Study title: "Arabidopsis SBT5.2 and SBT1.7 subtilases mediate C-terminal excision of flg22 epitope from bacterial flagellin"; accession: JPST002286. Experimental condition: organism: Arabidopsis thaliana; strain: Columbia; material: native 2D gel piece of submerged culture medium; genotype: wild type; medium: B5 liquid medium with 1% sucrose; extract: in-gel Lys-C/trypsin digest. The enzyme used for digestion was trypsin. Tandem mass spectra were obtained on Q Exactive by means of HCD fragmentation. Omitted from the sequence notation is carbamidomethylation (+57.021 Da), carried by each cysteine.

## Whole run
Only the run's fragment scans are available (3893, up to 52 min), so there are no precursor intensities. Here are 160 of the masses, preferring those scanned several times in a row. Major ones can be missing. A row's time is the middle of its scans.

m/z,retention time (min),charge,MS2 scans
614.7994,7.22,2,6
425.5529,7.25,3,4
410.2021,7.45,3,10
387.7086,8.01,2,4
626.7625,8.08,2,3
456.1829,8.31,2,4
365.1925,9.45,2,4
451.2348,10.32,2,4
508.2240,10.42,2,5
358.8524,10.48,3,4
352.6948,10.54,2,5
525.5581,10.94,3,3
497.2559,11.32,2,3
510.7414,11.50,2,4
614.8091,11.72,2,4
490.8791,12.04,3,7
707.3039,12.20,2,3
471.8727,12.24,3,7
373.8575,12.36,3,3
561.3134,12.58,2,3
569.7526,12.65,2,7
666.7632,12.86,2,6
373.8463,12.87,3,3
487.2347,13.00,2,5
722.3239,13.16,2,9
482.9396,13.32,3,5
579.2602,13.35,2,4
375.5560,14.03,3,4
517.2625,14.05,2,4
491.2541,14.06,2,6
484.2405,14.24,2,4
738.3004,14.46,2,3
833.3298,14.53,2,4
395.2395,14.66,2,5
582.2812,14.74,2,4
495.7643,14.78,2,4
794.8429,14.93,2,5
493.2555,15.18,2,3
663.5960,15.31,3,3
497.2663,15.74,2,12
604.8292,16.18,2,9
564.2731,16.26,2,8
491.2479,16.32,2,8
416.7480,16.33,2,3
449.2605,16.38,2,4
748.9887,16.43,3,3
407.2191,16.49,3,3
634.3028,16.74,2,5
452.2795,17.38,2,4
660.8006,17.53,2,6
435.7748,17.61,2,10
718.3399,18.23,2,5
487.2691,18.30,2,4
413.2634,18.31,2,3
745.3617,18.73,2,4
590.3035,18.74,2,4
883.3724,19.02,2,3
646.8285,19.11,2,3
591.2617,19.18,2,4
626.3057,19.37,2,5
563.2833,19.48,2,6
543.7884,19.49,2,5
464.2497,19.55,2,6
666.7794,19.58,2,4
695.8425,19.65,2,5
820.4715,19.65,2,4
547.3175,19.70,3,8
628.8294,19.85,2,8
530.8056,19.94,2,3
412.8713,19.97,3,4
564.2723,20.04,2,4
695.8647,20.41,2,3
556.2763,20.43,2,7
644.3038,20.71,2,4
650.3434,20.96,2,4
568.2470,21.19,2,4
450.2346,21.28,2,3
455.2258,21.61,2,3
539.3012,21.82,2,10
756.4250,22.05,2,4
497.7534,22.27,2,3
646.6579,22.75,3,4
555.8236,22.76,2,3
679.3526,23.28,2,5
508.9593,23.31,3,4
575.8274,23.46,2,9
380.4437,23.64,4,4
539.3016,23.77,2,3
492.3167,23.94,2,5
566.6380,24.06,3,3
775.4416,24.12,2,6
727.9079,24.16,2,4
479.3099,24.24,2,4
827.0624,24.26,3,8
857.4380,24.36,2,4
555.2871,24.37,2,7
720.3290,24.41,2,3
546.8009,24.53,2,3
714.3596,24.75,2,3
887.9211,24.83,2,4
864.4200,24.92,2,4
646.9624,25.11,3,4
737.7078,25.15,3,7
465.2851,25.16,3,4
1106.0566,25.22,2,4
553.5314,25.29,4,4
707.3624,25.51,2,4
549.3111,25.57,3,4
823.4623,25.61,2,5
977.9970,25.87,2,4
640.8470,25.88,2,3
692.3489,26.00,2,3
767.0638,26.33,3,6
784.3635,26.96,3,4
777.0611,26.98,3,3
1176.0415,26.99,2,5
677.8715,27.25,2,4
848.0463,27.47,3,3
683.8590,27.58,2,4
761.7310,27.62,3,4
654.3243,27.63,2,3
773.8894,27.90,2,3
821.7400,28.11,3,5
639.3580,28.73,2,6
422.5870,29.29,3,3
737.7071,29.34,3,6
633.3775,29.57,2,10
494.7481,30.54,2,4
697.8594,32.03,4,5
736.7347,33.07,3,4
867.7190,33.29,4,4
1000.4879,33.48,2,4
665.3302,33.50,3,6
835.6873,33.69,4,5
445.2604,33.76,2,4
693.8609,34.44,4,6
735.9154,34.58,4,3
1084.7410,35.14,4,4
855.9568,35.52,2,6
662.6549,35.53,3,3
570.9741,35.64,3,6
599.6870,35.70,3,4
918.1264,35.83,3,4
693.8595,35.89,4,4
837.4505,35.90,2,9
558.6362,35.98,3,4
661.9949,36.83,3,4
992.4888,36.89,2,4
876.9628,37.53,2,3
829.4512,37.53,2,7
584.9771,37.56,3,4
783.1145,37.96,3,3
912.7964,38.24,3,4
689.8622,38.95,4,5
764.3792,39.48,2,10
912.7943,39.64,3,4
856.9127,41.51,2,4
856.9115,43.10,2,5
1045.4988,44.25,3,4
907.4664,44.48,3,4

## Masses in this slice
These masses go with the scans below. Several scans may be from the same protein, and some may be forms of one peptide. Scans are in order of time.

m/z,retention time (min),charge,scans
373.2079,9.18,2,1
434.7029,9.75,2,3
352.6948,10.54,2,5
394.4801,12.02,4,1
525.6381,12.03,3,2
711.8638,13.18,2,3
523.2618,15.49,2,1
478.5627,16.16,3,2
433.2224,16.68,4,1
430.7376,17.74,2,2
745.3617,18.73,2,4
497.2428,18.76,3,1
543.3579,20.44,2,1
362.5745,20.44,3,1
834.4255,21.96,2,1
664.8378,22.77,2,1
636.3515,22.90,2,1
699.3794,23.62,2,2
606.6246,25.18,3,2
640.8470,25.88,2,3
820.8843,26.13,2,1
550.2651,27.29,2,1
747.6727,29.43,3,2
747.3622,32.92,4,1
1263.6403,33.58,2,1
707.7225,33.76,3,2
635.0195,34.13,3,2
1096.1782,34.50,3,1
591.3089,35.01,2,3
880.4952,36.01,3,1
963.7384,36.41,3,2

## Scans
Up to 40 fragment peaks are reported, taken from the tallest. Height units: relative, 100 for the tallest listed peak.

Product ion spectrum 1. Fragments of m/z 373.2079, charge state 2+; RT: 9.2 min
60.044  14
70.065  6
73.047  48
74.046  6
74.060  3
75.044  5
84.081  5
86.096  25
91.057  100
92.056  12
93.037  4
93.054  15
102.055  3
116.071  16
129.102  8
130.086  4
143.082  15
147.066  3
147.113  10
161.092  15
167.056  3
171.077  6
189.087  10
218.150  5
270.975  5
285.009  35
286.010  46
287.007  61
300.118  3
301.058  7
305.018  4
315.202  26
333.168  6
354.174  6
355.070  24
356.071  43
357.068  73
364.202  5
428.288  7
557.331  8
Possible peptides:
1) STELPAK	99%
Peaks accounted for:
m/z 60.044: a1
m/z 70.065: immonium P
m/z 74.060: immonium T
m/z 84.081: immonium K-NH3
m/z 86.096: immonium L/I
m/z 102.055: immonium E
m/z 129.102: y1-H2O
m/z 130.086: y1-NH3
m/z 147.113: y1
m/z 161.092: a2
m/z 171.077: b2-H2O
m/z 189.087: b2
m/z 218.150: y2
m/z 300.118: b3-H2O
m/z 315.202: y3
m/z 364.202: precursor-H2O 2+
m/z 428.288: y4
m/z 557.331: y5

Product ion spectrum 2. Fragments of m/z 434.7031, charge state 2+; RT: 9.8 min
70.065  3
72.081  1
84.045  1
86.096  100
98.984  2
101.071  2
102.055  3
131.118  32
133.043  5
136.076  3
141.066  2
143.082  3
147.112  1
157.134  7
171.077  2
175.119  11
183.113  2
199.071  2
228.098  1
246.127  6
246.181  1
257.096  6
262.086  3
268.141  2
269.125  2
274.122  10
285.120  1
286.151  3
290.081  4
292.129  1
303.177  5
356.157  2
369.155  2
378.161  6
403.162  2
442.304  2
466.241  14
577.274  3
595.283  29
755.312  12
Possible peptides: no reliable match

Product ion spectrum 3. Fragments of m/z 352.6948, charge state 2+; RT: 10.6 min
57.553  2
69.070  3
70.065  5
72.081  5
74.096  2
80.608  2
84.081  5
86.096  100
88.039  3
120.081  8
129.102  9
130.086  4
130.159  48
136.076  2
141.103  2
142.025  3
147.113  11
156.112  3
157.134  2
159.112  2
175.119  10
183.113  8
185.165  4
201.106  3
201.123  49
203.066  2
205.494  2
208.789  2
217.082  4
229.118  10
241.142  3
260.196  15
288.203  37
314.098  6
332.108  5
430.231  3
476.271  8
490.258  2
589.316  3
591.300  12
Possible peptides: no confident match

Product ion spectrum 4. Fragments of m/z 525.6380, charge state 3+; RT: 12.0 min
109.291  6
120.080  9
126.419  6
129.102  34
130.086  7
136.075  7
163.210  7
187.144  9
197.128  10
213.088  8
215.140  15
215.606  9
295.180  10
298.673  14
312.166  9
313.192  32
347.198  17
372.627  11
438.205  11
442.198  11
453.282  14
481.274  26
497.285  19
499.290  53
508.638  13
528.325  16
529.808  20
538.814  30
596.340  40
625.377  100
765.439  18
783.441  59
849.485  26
Possible peptides:
1) KLAADPPVGTPARPGK	90%
Peaks accounted for:
m/z 129.102: y1-H2O
m/z 130.086: y1-NH3
m/z 197.128: int PV
m/z 213.088: int DP
m/z 298.673: b6 2+
m/z 313.192: y6 2+
m/z 347.198: b7 2+
m/z 481.274: b5-H2O
m/z 499.290: b5
m/z 528.325: y5
m/z 529.808: y11-H2O 2+
m/z 538.814: y11 2+
m/z 596.340: b6
m/z 625.377: y6
m/z 765.439: y8-H2O
m/z 783.441: y8
m/z 849.485: b9

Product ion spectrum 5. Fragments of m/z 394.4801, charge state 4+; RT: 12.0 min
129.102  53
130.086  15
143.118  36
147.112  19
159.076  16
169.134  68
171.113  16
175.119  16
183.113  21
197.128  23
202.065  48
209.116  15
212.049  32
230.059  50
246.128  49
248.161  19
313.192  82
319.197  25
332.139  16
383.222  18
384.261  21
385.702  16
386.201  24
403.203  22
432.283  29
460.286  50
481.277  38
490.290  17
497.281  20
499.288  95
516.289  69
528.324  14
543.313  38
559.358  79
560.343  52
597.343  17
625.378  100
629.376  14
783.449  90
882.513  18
The same neutral mass as scan 4, in a different charge state and at about the same time. Recurring here: that scan's b5, y5, y6, y6 2+ and y8.
Possible peptides:
1) KLAADPPVGTPARPGK	99%
Peaks accounted for:
m/z 129.102: y1-H2O
m/z 130.086: y1-NH3
m/z 147.112: y1
m/z 313.192: y6 2+
m/z 383.222: y8-H2O 2+
m/z 384.261: b4
m/z 481.277: b5-H2O
m/z 490.290: y10 2+
m/z 499.288: b5
m/z 528.324: y5
m/z 625.378: y6
m/z 783.449: y8
m/z 882.513: y9

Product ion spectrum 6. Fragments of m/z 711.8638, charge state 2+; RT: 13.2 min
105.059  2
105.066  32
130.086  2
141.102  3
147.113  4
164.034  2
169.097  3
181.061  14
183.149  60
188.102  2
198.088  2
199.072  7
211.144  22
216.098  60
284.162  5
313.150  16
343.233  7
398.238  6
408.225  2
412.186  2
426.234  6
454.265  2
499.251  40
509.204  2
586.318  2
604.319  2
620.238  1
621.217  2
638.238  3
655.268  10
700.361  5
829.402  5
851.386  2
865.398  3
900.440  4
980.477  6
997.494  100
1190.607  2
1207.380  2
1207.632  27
Possible peptides:
1) SQPIPAENNEPVK	99%
Peaks accounted for:
m/z 130.086: y1-NH3
m/z 141.102: int PA-CO
m/z 147.113: y1
m/z 169.097: int PA
m/z 183.149: int PI-CO
m/z 188.102: a2
m/z 198.088: b2-H2O
m/z 199.072: b2-NH3
m/z 211.144: int PI
m/z 216.098: b2
m/z 313.150: b3
m/z 343.233: y3
m/z 398.238: a4
m/z 408.225: b4-H2O
m/z 426.234: b4
m/z 454.265: y4-H2O
m/z 499.251: y9 2+
m/z 586.318: y5
m/z 604.319: y11 2+
m/z 655.268: int PAENNE
m/z 700.361: y6
m/z 829.402: y7
m/z 900.440: y8
m/z 997.494: y9
m/z 1190.607: y11-NH3
m/z 1207.632: y11

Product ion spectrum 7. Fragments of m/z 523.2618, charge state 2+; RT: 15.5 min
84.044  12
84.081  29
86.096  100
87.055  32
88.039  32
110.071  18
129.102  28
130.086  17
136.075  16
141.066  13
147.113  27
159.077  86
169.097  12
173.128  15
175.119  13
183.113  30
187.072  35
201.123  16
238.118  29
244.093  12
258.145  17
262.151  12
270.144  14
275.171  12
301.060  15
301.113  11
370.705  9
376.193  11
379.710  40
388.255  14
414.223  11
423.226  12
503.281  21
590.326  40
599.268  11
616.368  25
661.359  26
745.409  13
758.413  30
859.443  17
Possible peptides:
1) DANELDLQK	99%
Peaks accounted for:
m/z 84.044: immonium E-H2O
m/z 84.081: immonium K-NH3
m/z 86.096: immonium L/I
m/z 87.055: immonium N
m/z 88.039: a1
m/z 129.102: y1-H2O
m/z 130.086: y1-NH3
m/z 147.113: y1
m/z 159.077: a2
m/z 187.072: b2
m/z 244.093: int NE
m/z 258.145: y2-NH3
m/z 275.171: y2
m/z 301.113: b3
m/z 388.255: y3
m/z 503.281: y4
m/z 616.368: y5
m/z 745.409: y6
m/z 859.443: y7
Another precursor seems to contribute: LSSPATLNSR, charge 2, m/z 523.29; its peaks: y1 175.119, b2 201.123, y2 262.151, y3 376.193, y5 590.326, y6 661.359, y7 758.413

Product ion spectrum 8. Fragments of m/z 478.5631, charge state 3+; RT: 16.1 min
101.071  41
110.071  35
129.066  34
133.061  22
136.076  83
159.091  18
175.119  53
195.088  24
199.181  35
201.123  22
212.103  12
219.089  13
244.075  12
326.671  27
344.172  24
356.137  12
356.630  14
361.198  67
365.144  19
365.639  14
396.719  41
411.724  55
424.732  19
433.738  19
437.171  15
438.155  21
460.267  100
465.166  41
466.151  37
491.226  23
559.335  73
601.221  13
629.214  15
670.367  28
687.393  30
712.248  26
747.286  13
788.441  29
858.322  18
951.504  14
Possible peptides:
1) QCGHYTQVVWR	99%
Peaks accounted for:
m/z 101.071: a1
m/z 110.071: immonium H
m/z 136.076: immonium Y
m/z 159.091: immonium W
m/z 175.119: y1
m/z 195.088: int GH
m/z 344.172: y2-NH3
m/z 361.198: y2
m/z 365.144: b6-H2O 2+
m/z 460.267: y3
m/z 465.166: b4-H2O
m/z 466.151: b4-NH3
m/z 559.335: y4
m/z 629.214: b5-NH3
m/z 670.367: y5-NH3
m/z 687.393: y5
m/z 747.286: b6
m/z 788.441: y6
m/z 858.322: b7-NH3
m/z 951.504: y7

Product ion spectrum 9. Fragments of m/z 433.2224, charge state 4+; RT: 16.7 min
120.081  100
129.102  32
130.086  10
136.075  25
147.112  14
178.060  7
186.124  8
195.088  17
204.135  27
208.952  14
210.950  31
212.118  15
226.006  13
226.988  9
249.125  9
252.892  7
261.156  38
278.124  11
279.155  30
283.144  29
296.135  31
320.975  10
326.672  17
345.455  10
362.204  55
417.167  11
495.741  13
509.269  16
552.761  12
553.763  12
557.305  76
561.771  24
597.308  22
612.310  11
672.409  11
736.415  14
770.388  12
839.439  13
Possible peptides:
1) TGHPYTIHTNVFTGGK	99%
Peaks accounted for:
m/z 120.081: immonium F
m/z 129.102: y1-H2O
m/z 130.086: y1-NH3
m/z 136.075: immonium Y
m/z 147.112: y1
m/z 186.124: y2-H2O
m/z 195.088: int GH
m/z 204.135: y2
m/z 249.125: int FT
m/z 261.156: y3
m/z 278.124: b3-H2O
m/z 296.135: b3
m/z 362.204: y4
m/z 495.741: b9-H2O 2+
m/z 509.269: y5
m/z 552.761: b10-H2O 2+
m/z 561.771: b10 2+
m/z 612.310: int PYTIH
m/z 770.388: b7

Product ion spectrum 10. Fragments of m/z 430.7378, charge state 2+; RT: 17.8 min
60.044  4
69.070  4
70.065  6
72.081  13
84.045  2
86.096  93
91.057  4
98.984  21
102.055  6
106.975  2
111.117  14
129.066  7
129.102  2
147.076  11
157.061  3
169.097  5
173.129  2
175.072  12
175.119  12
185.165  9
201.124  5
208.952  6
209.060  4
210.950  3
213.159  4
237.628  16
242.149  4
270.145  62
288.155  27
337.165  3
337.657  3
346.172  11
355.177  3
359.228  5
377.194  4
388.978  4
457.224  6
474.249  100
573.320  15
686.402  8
Possible peptides:
1) SSLVPAMR	99%
Peaks accounted for:
m/z 60.044: a1
m/z 70.065: immonium P
m/z 72.081: immonium V
m/z 86.096: immonium L/I
m/z 147.076: a2
m/z 157.061: b2-H2O
m/z 169.097: int PA
m/z 173.129: int SL-CO
m/z 175.072: b2
m/z 175.119: y1
m/z 185.165: int LV-CO
m/z 201.124: int SL
m/z 213.159: int LV
m/z 237.628: y4 2+
m/z 270.145: b3-H2O
m/z 288.155: b3
m/z 377.194: y3
m/z 457.224: y4-NH3
m/z 474.249: y4
m/z 573.320: y5
m/z 686.402: y6

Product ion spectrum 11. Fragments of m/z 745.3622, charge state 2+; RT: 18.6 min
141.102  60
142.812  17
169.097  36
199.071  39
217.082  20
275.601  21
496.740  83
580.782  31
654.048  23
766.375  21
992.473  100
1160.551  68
Possible peptides:
1) ESLPAPENNDLYK	90%
Peaks accounted for:
m/z 141.102: int PA-CO
m/z 169.097: int PA
m/z 199.071: b2-H2O
m/z 217.082: b2
m/z 496.740: y8 2+
m/z 580.782: y10 2+
m/z 766.375: y6
m/z 992.473: y8
m/z 1160.551: y10

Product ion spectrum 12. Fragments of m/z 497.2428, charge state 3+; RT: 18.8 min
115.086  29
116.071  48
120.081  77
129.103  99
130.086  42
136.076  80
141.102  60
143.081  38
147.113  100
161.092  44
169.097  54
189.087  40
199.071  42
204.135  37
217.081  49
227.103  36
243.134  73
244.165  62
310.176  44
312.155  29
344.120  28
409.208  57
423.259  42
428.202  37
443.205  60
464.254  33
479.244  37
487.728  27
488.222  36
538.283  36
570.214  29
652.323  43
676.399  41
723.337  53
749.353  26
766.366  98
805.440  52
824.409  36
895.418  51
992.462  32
Same neutral mass as scan 11, at another charge and at about the same time. Recurring here: scan 11's b2, y6 and y8.
Possible peptides:
1) ESLPAPENNDLYK	99%
Peaks accounted for:
m/z 129.103: y1-H2O
m/z 130.086: y1-NH3
m/z 136.076: immonium Y
m/z 141.102: int PA-CO
m/z 147.113: y1
m/z 169.097: int PA
m/z 189.087: a2
m/z 199.071: b2-H2O
m/z 217.081: b2
m/z 227.103: int PE
m/z 310.176: y2
m/z 312.155: b3-H2O
m/z 344.120: int NND
m/z 409.208: b4-H2O
m/z 423.259: y3
m/z 487.728: y8-H2O 2+
m/z 488.222: y8-NH3 2+
m/z 538.283: y4
m/z 570.214: int PENND
m/z 652.323: y5
m/z 749.353: y6-NH3
m/z 766.366: y6
m/z 895.418: y7
m/z 992.462: y8

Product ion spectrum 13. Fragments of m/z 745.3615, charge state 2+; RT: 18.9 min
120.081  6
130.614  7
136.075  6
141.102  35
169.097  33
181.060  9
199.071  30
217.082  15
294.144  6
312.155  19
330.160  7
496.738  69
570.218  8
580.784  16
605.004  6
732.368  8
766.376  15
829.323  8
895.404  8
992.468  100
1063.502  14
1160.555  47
The same precursor as scan 11 and at about the same time. Recurring here: that scan's b2, y6, y8, y8 2+, y10 and y10 2+.
Possible peptides:
1) ESLPAPENNDLYK	95%
Peaks accounted for:
m/z 136.075: immonium Y
m/z 141.102: int PA-CO
m/z 169.097: int PA
m/z 199.071: b2-H2O
m/z 217.082: b2
m/z 312.155: b3-H2O
m/z 330.160: b3
m/z 496.738: y8 2+
m/z 570.218: int PENND
m/z 580.784: y10 2+
m/z 766.376: y6
m/z 895.404: y7
m/z 992.468: y8
m/z 1063.502: y9
m/z 1160.555: y10

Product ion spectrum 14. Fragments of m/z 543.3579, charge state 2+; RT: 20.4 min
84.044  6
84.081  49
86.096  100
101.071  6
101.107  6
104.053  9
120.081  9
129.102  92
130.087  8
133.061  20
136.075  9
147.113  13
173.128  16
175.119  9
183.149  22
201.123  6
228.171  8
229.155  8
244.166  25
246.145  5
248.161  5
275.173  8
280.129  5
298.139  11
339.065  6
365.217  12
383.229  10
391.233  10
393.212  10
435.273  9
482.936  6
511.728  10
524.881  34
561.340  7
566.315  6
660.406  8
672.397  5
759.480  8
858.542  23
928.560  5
Possible peptides:
1) KVVVVGIFPK	99%
Peaks accounted for:
m/z 84.081: immonium K-NH3
m/z 86.096: immonium L/I
m/z 101.107: a1
m/z 120.081: immonium F
m/z 129.102: y1-H2O
m/z 130.087: y1-NH3
m/z 147.113: y1
m/z 228.171: b2
m/z 244.166: y2
m/z 391.233: y3
m/z 561.340: y5
m/z 660.406: y6
m/z 759.480: y7
m/z 858.542: y8

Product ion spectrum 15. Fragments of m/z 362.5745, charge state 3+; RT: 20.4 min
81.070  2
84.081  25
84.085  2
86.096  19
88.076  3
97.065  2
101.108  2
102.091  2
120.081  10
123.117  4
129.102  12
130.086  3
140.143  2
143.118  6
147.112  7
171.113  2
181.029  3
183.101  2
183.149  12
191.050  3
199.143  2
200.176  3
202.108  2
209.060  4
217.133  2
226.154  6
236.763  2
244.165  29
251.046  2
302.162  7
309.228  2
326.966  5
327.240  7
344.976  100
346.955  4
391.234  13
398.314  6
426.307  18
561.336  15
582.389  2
The same neutral mass as scan 14, at another charge and at about the same time. Shared peaks include scan 14's y1, y2, y3 and y5.
Possible peptides:
1) KVVVVGIFPK	99%
Peaks accounted for:
m/z 84.081: immonium K-NH3
m/z 86.096: immonium L/I
m/z 101.108: a1
m/z 120.081: immonium F
m/z 129.102: y1-H2O
m/z 130.086: y1-NH3
m/z 147.112: y1
m/z 200.176: a2
m/z 226.154: y2-H2O
m/z 244.165: y2
m/z 309.228: b3-H2O
m/z 327.240: b3
m/z 391.234: y3
m/z 398.314: a4
m/z 426.307: b4
m/z 561.336: y5
m/z 582.389: b6

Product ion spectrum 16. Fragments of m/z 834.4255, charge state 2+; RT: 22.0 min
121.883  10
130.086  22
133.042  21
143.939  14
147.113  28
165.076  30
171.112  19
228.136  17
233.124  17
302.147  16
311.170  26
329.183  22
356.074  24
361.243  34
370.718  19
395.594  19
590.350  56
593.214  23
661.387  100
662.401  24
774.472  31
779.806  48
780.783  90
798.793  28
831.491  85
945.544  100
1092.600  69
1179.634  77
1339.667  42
Possible peptides:
1) IGGTCSFNGLATQTIK	99%
Peaks accounted for:
m/z 130.086: y1-NH3
m/z 133.042: immonium C(cam)
m/z 147.113: y1
m/z 171.112: b2
m/z 228.136: b3
m/z 311.170: b4-H2O
m/z 329.183: b4
m/z 361.243: y3
m/z 590.350: y5
m/z 661.387: y6
m/z 774.472: y7
m/z 831.491: y8
m/z 945.544: y9
m/z 1092.600: y10
m/z 1179.634: y11
m/z 1339.667: y12

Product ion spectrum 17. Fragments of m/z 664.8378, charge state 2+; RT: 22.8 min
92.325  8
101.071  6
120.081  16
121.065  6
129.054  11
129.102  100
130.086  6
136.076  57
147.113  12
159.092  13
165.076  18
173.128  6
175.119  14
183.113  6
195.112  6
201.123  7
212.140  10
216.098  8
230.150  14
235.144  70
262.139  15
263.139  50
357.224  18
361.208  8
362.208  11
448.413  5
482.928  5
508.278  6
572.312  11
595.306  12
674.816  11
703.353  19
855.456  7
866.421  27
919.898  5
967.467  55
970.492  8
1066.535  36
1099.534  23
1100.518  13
Possible peptides:
1) TKEDFISFVDK	99%
Peaks accounted for:
m/z 120.081: immonium F
m/z 129.102: y1-H2O
m/z 130.086: y1-NH3
m/z 147.113: y1
m/z 212.140: b2-H2O
m/z 230.150: b2
m/z 262.139: y2
m/z 361.208: y3
m/z 508.278: y4
m/z 595.306: y5
m/z 855.456: y7
m/z 970.492: y8
m/z 1099.534: y9

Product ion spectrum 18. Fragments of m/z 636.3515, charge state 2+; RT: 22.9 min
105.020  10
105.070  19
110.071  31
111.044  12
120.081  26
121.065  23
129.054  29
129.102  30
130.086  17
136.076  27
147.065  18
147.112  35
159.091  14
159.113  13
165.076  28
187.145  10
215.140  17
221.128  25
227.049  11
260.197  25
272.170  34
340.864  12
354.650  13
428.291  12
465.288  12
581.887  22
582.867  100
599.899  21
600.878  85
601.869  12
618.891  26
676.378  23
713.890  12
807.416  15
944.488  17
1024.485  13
Possible peptides:
1) ITLHMTSLDLK	90%
Peaks accounted for:
m/z 110.071: immonium H
m/z 129.102: y1-H2O
m/z 130.086: y1-NH3
m/z 147.112: y1
m/z 187.145: a2
m/z 215.140: b2
m/z 260.197: y2
m/z 465.288: b4
m/z 676.378: y6
m/z 807.416: y7
m/z 944.488: y8

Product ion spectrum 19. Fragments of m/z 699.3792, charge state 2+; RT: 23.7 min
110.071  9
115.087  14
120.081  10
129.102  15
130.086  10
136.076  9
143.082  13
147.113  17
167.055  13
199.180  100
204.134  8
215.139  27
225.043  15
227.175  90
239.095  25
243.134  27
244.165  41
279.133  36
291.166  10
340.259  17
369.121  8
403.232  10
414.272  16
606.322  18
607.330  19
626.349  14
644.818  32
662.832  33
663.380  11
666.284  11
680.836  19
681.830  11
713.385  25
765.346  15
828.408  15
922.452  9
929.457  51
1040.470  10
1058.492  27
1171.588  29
Possible peptides:
1) LLLETDSPDGLPK	99%
Peaks accounted for:
m/z 129.102: y1-H2O
m/z 130.086: y1-NH3
m/z 147.113: y1
m/z 199.180: a2
m/z 215.139: int LE-CO
m/z 227.175: b2
m/z 243.134: int LE
m/z 244.165: y2
m/z 340.259: b3
m/z 414.272: y4
m/z 626.349: y6
m/z 713.385: y7
m/z 828.408: y8
m/z 929.457: y9
m/z 1058.492: y10
m/z 1171.588: y11

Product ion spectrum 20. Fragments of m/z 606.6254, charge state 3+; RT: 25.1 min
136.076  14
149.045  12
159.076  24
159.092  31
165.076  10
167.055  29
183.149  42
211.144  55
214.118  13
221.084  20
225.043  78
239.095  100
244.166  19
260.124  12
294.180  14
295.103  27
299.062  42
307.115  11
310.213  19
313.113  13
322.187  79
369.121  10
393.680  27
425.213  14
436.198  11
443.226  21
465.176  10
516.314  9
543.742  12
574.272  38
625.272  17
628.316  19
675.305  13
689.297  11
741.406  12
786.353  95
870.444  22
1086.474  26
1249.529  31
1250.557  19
Possible peptides:
1) TGTPLVYGGWPDHDFR	99%
Peaks accounted for:
m/z 136.076: immonium Y
m/z 159.076: b2
m/z 159.092: immonium W
m/z 260.124: b3
m/z 310.213: int PLV
m/z 322.187: y2
m/z 393.680: y6 2+
m/z 465.176: int PDHD
m/z 543.742: y9 2+
m/z 574.272: y4
m/z 625.272: y10 2+
m/z 689.297: y5
m/z 786.353: y6
m/z 1086.474: y9
m/z 1249.529: y10

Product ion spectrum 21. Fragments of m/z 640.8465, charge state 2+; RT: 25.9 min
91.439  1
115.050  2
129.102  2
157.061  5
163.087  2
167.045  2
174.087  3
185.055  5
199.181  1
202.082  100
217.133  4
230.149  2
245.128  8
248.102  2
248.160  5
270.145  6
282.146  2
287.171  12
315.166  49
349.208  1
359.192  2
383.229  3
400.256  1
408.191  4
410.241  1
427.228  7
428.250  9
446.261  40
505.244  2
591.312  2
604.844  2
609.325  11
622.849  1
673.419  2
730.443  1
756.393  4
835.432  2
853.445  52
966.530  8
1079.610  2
Possible peptides:
1) SNILPFYPTTK	99%
Peaks accounted for:
m/z 129.102: y1-H2O
m/z 174.087: a2
m/z 185.055: b2-NH3
m/z 202.082: b2
m/z 217.133: int PF-CO
m/z 230.149: y2-H2O
m/z 245.128: int PF
m/z 248.160: y2
m/z 287.171: a3
m/z 315.166: b3
m/z 349.208: y3
m/z 400.256: a4
m/z 408.191: int PFY
m/z 410.241: b4-H2O
m/z 427.228: y7 2+
m/z 428.250: b4
m/z 446.261: y4
m/z 505.244: int PFYP
m/z 591.312: y5-H2O
m/z 609.325: y5
m/z 756.393: y6
m/z 835.432: b7
m/z 853.445: y7
m/z 966.530: y8
m/z 1079.610: y9

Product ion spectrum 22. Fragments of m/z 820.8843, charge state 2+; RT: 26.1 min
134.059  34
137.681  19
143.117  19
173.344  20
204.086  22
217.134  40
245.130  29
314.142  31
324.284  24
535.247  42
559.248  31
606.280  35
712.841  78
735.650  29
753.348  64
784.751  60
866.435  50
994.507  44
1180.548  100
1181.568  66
Possible peptides:
1) TDPFGEQIFAEGSSR	99%
Peaks accounted for:
m/z 535.247: y5
m/z 559.248: int PFGEQ
m/z 606.280: y6
m/z 712.841: y13 2+
m/z 753.348: y7
m/z 866.435: y8
m/z 994.507: y9
m/z 1180.548: y11

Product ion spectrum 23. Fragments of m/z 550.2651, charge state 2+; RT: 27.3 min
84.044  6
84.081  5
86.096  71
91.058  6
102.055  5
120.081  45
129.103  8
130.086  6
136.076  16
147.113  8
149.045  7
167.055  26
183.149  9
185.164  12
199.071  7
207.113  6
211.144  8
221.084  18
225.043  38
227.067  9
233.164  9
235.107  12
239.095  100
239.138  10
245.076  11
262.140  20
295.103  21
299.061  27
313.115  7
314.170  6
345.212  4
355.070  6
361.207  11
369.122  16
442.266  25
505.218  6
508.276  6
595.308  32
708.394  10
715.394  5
Against scan 17, this peptide measures about 229.15 Da lighter. Shared peaks include that scan's y1, y2, y3, y4 and y5.
Possible peptides:
1) EDFISFVDK	90%
Peaks accounted for:
m/z 84.044: immonium E-H2O
m/z 84.081: immonium K-NH3
m/z 86.096: immonium L/I
m/z 102.055: a1
m/z 120.081: immonium F
m/z 129.103: y1-H2O
m/z 130.086: y1-NH3
m/z 147.113: y1
m/z 227.067: b2-H2O
m/z 245.076: b2
m/z 262.140: y2
m/z 361.207: y3
m/z 508.276: y4
m/z 595.308: y5
m/z 708.394: y6

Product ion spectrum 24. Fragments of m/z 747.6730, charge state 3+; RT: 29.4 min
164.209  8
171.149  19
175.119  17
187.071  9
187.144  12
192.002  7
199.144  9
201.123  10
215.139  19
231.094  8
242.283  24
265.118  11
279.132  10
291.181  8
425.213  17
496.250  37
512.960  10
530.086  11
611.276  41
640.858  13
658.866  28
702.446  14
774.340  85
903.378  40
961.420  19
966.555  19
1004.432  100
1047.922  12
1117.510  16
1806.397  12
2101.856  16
Possible peptides:
1) VVNEGEFGEYITEYDASYR	99%
Peaks accounted for:
m/z 171.149: a2
m/z 175.119: y1
m/z 187.071: int EG
m/z 187.144: int IT-CO
m/z 199.144: b2
m/z 215.139: int IT
m/z 425.213: y3
m/z 496.250: y4
m/z 611.276: y5
m/z 774.340: y6
m/z 903.378: y7
m/z 961.420: b9
m/z 1004.432: y8
m/z 1117.510: y9

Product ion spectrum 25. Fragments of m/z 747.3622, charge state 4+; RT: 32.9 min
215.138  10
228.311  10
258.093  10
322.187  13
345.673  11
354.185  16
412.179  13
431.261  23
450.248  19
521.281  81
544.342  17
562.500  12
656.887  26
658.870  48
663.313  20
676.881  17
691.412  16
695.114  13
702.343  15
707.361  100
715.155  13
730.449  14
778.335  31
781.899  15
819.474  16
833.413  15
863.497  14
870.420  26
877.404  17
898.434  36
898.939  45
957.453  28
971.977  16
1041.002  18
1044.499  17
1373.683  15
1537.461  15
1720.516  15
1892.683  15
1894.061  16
Possible peptides:
1) GGPCQKPDLTVLHASYAFSSYWAQFR	90%
Peaks accounted for:
m/z 215.138: int LT
m/z 322.187: y2
m/z 345.673: y5-NH3 2+
m/z 354.185: y5 2+
m/z 412.179: b8-NH3 2+
m/z 450.248: y3
m/z 521.281: y4
m/z 707.361: y5
m/z 870.420: y6
m/z 898.434: b17 2+
m/z 898.939: b17 2+ 13C
m/z 957.453: y7
m/z 971.977: b18 2+
m/z 1044.499: y8

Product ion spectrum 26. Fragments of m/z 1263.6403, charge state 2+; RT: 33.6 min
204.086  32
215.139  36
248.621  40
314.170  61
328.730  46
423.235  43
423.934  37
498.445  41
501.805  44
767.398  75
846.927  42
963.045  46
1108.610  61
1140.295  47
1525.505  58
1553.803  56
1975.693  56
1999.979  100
Possible peptides:
1) ELAITPNSFSTEGAIIDSGTVFTR	60%
2) other	40%
Peaks accounted for:
m/z 215.139: a2
m/z 314.170: b3
m/z 423.235: y3
m/z 767.398: y7
m/z 1108.610: y10
m/z 1553.803: y15

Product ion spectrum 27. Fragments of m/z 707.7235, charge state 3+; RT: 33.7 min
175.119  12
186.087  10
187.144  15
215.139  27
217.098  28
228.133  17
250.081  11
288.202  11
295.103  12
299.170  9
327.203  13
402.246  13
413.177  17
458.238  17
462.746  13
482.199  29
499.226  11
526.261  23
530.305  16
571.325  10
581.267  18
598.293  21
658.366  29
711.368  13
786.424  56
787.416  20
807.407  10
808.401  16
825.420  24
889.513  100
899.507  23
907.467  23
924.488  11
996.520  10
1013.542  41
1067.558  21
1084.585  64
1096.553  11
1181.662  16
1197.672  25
Possible peptides:
1) QNANAVLNVIANLQQQNLR	99%
Peaks accounted for:
m/z 175.119: y1
m/z 186.087: int NA
m/z 228.133: int LN
m/z 288.202: y2
m/z 299.170: int IAN
m/z 327.203: int VLN
m/z 402.246: y3
m/z 482.199: b5-NH3
m/z 499.226: b5
m/z 530.305: y4
m/z 581.267: b6-NH3
m/z 598.293: b6
m/z 658.366: y5
m/z 786.424: y6
m/z 807.407: b8-H2O
m/z 808.401: b8-NH3
m/z 825.420: b8
m/z 899.507: y7
m/z 907.467: b9-NH3
m/z 924.488: b9
m/z 996.520: y8-NH3
m/z 1013.542: y8
m/z 1067.558: y9-NH3
m/z 1084.585: y9
m/z 1197.672: y10

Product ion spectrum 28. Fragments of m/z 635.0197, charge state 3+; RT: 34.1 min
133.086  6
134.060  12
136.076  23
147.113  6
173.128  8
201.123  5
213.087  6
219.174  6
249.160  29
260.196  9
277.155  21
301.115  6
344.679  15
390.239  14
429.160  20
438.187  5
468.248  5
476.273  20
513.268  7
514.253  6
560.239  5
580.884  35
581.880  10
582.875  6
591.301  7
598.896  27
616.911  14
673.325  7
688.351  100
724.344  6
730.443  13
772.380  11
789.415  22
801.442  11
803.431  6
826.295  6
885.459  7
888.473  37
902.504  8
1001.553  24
Possible peptides:
1) YLLVGNEILSLPDSELK	99%
Peaks accounted for:
m/z 136.076: immonium Y
m/z 147.113: y1
m/z 173.128: int LS-CO
m/z 201.123: int LS
m/z 213.087: int PD
m/z 249.160: a2
m/z 260.196: y2
m/z 277.155: b2
m/z 301.115: int GNE
m/z 344.679: y6 2+
m/z 390.239: b3
m/z 429.160: int PDSE
m/z 476.273: y4
m/z 591.301: y5
m/z 688.351: y6
m/z 789.415: b7
m/z 801.442: y7
m/z 888.473: y8
m/z 902.504: b8
m/z 1001.553: y9

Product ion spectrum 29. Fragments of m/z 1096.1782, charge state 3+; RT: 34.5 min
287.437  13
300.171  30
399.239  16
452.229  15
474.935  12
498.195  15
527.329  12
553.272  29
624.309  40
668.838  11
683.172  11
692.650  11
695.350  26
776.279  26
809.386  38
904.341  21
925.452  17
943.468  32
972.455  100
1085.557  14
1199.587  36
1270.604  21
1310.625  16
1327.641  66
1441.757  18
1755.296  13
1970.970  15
Possible peptides:
1) IWVAETGWPNNGDYDQIGANIYNAATYNR	90%
Peaks accounted for:
m/z 300.171: b2
m/z 399.239: b3
m/z 452.229: y3
m/z 498.195: int PNNGD
m/z 553.272: y4
m/z 624.309: y5
m/z 695.350: y6
m/z 809.386: y7
m/z 925.452: b8-H2O
m/z 943.468: b8
m/z 972.455: y8
m/z 1085.557: y9
m/z 1199.587: y10
m/z 1270.604: y11
m/z 1310.625: y12-NH3
m/z 1327.641: y12

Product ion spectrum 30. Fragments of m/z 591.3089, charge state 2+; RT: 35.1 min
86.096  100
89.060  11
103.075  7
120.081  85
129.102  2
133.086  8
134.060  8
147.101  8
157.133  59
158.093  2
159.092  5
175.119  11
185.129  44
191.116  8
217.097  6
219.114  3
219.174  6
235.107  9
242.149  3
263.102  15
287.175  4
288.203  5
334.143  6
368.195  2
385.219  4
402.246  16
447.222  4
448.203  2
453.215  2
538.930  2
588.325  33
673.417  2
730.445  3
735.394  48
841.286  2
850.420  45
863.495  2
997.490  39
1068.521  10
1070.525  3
Possible peptides:
1) LAFDFWNLR	99%
Peaks accounted for:
m/z 86.096: immonium L/I
m/z 120.081: immonium F
m/z 157.133: a2
m/z 158.093: y1-NH3
m/z 159.092: immonium W
m/z 175.119: y1
m/z 185.129: b2
m/z 191.116: int AF-CO
m/z 219.114: int AF
m/z 235.107: int FD-CO
m/z 263.102: int FD
m/z 288.203: y2
m/z 385.219: y3-NH3
m/z 402.246: y3
m/z 447.222: b4
m/z 588.325: y4
m/z 735.394: y5
m/z 850.420: y6
m/z 997.490: y7
m/z 1068.521: y8

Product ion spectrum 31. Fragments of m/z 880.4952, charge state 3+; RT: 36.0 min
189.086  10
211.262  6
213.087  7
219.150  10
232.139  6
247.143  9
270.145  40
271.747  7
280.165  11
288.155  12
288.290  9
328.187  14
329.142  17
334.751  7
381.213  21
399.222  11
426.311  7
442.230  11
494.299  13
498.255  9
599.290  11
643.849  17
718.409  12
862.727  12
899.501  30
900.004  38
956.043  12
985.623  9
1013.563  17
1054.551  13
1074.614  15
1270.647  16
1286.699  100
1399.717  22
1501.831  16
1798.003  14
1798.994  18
Possible peptides:
1) TSVLDVNLPSITIPDLKDEVTLTR	90%
Peaks accounted for:
m/z 189.086: b2
m/z 213.087: int PD
m/z 270.145: b3-H2O
m/z 288.155: b3
m/z 328.187: int VLD
m/z 399.222: int PSIT
m/z 442.230: int LDVN
m/z 498.255: b5-H2O
m/z 643.849: y11 2+
m/z 718.409: y6
m/z 899.501: y16 2+
m/z 900.004: y16 2+ 13C
m/z 956.043: y17 2+
m/z 1074.614: y9
m/z 1286.699: y11
m/z 1798.003: y16
m/z 1798.994: y16 13C

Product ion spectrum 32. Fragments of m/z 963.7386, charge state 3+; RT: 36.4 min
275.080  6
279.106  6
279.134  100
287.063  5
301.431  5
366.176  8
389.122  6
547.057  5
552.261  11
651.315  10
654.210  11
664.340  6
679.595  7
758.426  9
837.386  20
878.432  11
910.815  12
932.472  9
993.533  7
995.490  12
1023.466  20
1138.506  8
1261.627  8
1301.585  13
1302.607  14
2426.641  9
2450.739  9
Possible peptides:
1) CNNGQTFITCNYDPPGNWVGEWPY	60%
2) other	40%
Peaks accounted for:
m/z 275.080: b2
m/z 279.134: y2
m/z 366.176: int PPGN
m/z 389.122: b3
m/z 552.261: int PPGNW
m/z 1301.585: y11

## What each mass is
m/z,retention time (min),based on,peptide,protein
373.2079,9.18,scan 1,STELPAK,AED1
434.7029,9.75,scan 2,not assigned,-
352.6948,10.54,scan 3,not assigned,-
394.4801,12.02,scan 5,KLAADPPVGTPARPGK,"glucan endo-1,3-beta-D-glucosidase (A0A654F4Y2)"
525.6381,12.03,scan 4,KLAADPPVGTPARPGK,"glucan endo-1,3-beta-D-glucosidase (A0A654F4Y2)"
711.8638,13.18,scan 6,SQPIPAENNEPVK,PDIL1-1 (or a close relative)
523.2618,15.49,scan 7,DANELDLQK,At1g26450
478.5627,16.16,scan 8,QCGHYTQVVWR,ATCAPE3
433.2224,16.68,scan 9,TGHPYTIHTNVFTGGK,XTH14
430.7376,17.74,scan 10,SSLVPAMR,"glucan endo-1,3-beta-D-glucosidase (A0A654F4Y2)"
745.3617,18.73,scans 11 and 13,ESLPAPENNDLYK,"glucan endo-1,3-beta-D-glucosidase (A0A654F4Y2)"
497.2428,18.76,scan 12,ESLPAPENNDLYK,"glucan endo-1,3-beta-D-glucosidase (A0A654F4Y2)"
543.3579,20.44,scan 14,KVVVVGIFPK,PDIL1-1
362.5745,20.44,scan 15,KVVVVGIFPK,PDIL1-1
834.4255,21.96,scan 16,IGGTCSFNGLATQTIK,"glucan endo-1,3-beta-D-glucosidase (A0A654F4Y2)"
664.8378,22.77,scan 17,TKEDFISFVDK,PDIL1-1
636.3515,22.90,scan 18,ITLHMTSLDLK,AED3
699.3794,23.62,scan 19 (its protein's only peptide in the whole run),LLLETDSPDGLPK,T21P5.8 protein (Q9SRQ4) (rests on one peptide)
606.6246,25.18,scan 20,TGTPLVYGGWPDHDFR,At1g78830
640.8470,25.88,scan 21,SNILPFYPTTK,"glucan endo-1,3-beta-D-glucosidase (A0A654F4Y2)"
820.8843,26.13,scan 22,TDPFGEQIFAEGSSR,SBT3.5 (or a close relative)
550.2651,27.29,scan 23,EDFISFVDK,PDIL1-1
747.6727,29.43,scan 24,VVNEGEFGEYITEYDASYR,At1g78830
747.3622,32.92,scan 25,GGPCQKPDLTVLHASYAFSSYWAQFR,"glucan endo-1,3-beta-D-glucosidase (A0A654F4Y2)"
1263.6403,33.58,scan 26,ELAITPNSFSTEGAIIDSGTVFTR (uncertain),"AED1, if the peptide is right"
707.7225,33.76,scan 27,QNANAVLNVIANLQQQNLR,AED3
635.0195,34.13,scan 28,YLLVGNEILSLPDSELK,"glucan endo-1,3-beta-D-glucosidase (A0A654F4Y2)"
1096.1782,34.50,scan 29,IWVAETGWPNNGDYDQIGANIYNAATYNR,"glucan endo-1,3-beta-D-glucosidase (A0A654F4Y2)"
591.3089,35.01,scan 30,LAFDFWNLR,AIR12
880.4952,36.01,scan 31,TSVLDVNLPSITIPDLKDEVTLTR,SBT3.5
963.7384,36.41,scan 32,CNNGQTFITCNYDPPGNWVGEWPY (uncertain),"ATCAPE3, if the peptide is right"

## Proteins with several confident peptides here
- Scans 4, 5, 10, 11, 12, 13, 16, 21, 25, 28 and 29: 8 peptides of glucan endo-1,3-beta-D-glucosidase (At3g07320, A0A654F4Y2, Arabidopsis thaliana). These scans cover residues 99-109, 112-136, 260-288, 293-308, 355-367, 404-429 and 431-446 of its 460 residues.
- Scans 6, 14, 15, 17 and 23: 4 peptides of Protein disulfide isomerase-like 1-1 (PDIL1-1, Q9XI01, Arabidopsis thaliana). These scans cover residues 161-170, 365-377 and 469-479 of its 501 residues. 1 of the peptides could also come from a close relative.
- Scans 18 and 27: 2 peptides of Aspartyl protease AED3 (AED3, O04496, Arabidopsis thaliana). These scans cover residues 378-388 and 413-431 of its 449 residues.
- Scans 20 and 24: 2 peptides of EP1-like glycoprotein 2 (At1g78830, Q9ZVA2, Arabidopsis thaliana). These scans cover residues 32-50 and 213-228 of its 455 residues.
- Scans 22 and 31: 2 peptides of Subtilisin-like protease SBT3.5 (SBT3.5, Q9MAP7, Arabidopsis thaliana). These scans cover residues 588-602 and 663-686 of its 774 residues. 1 of the peptides could also come from a close relative.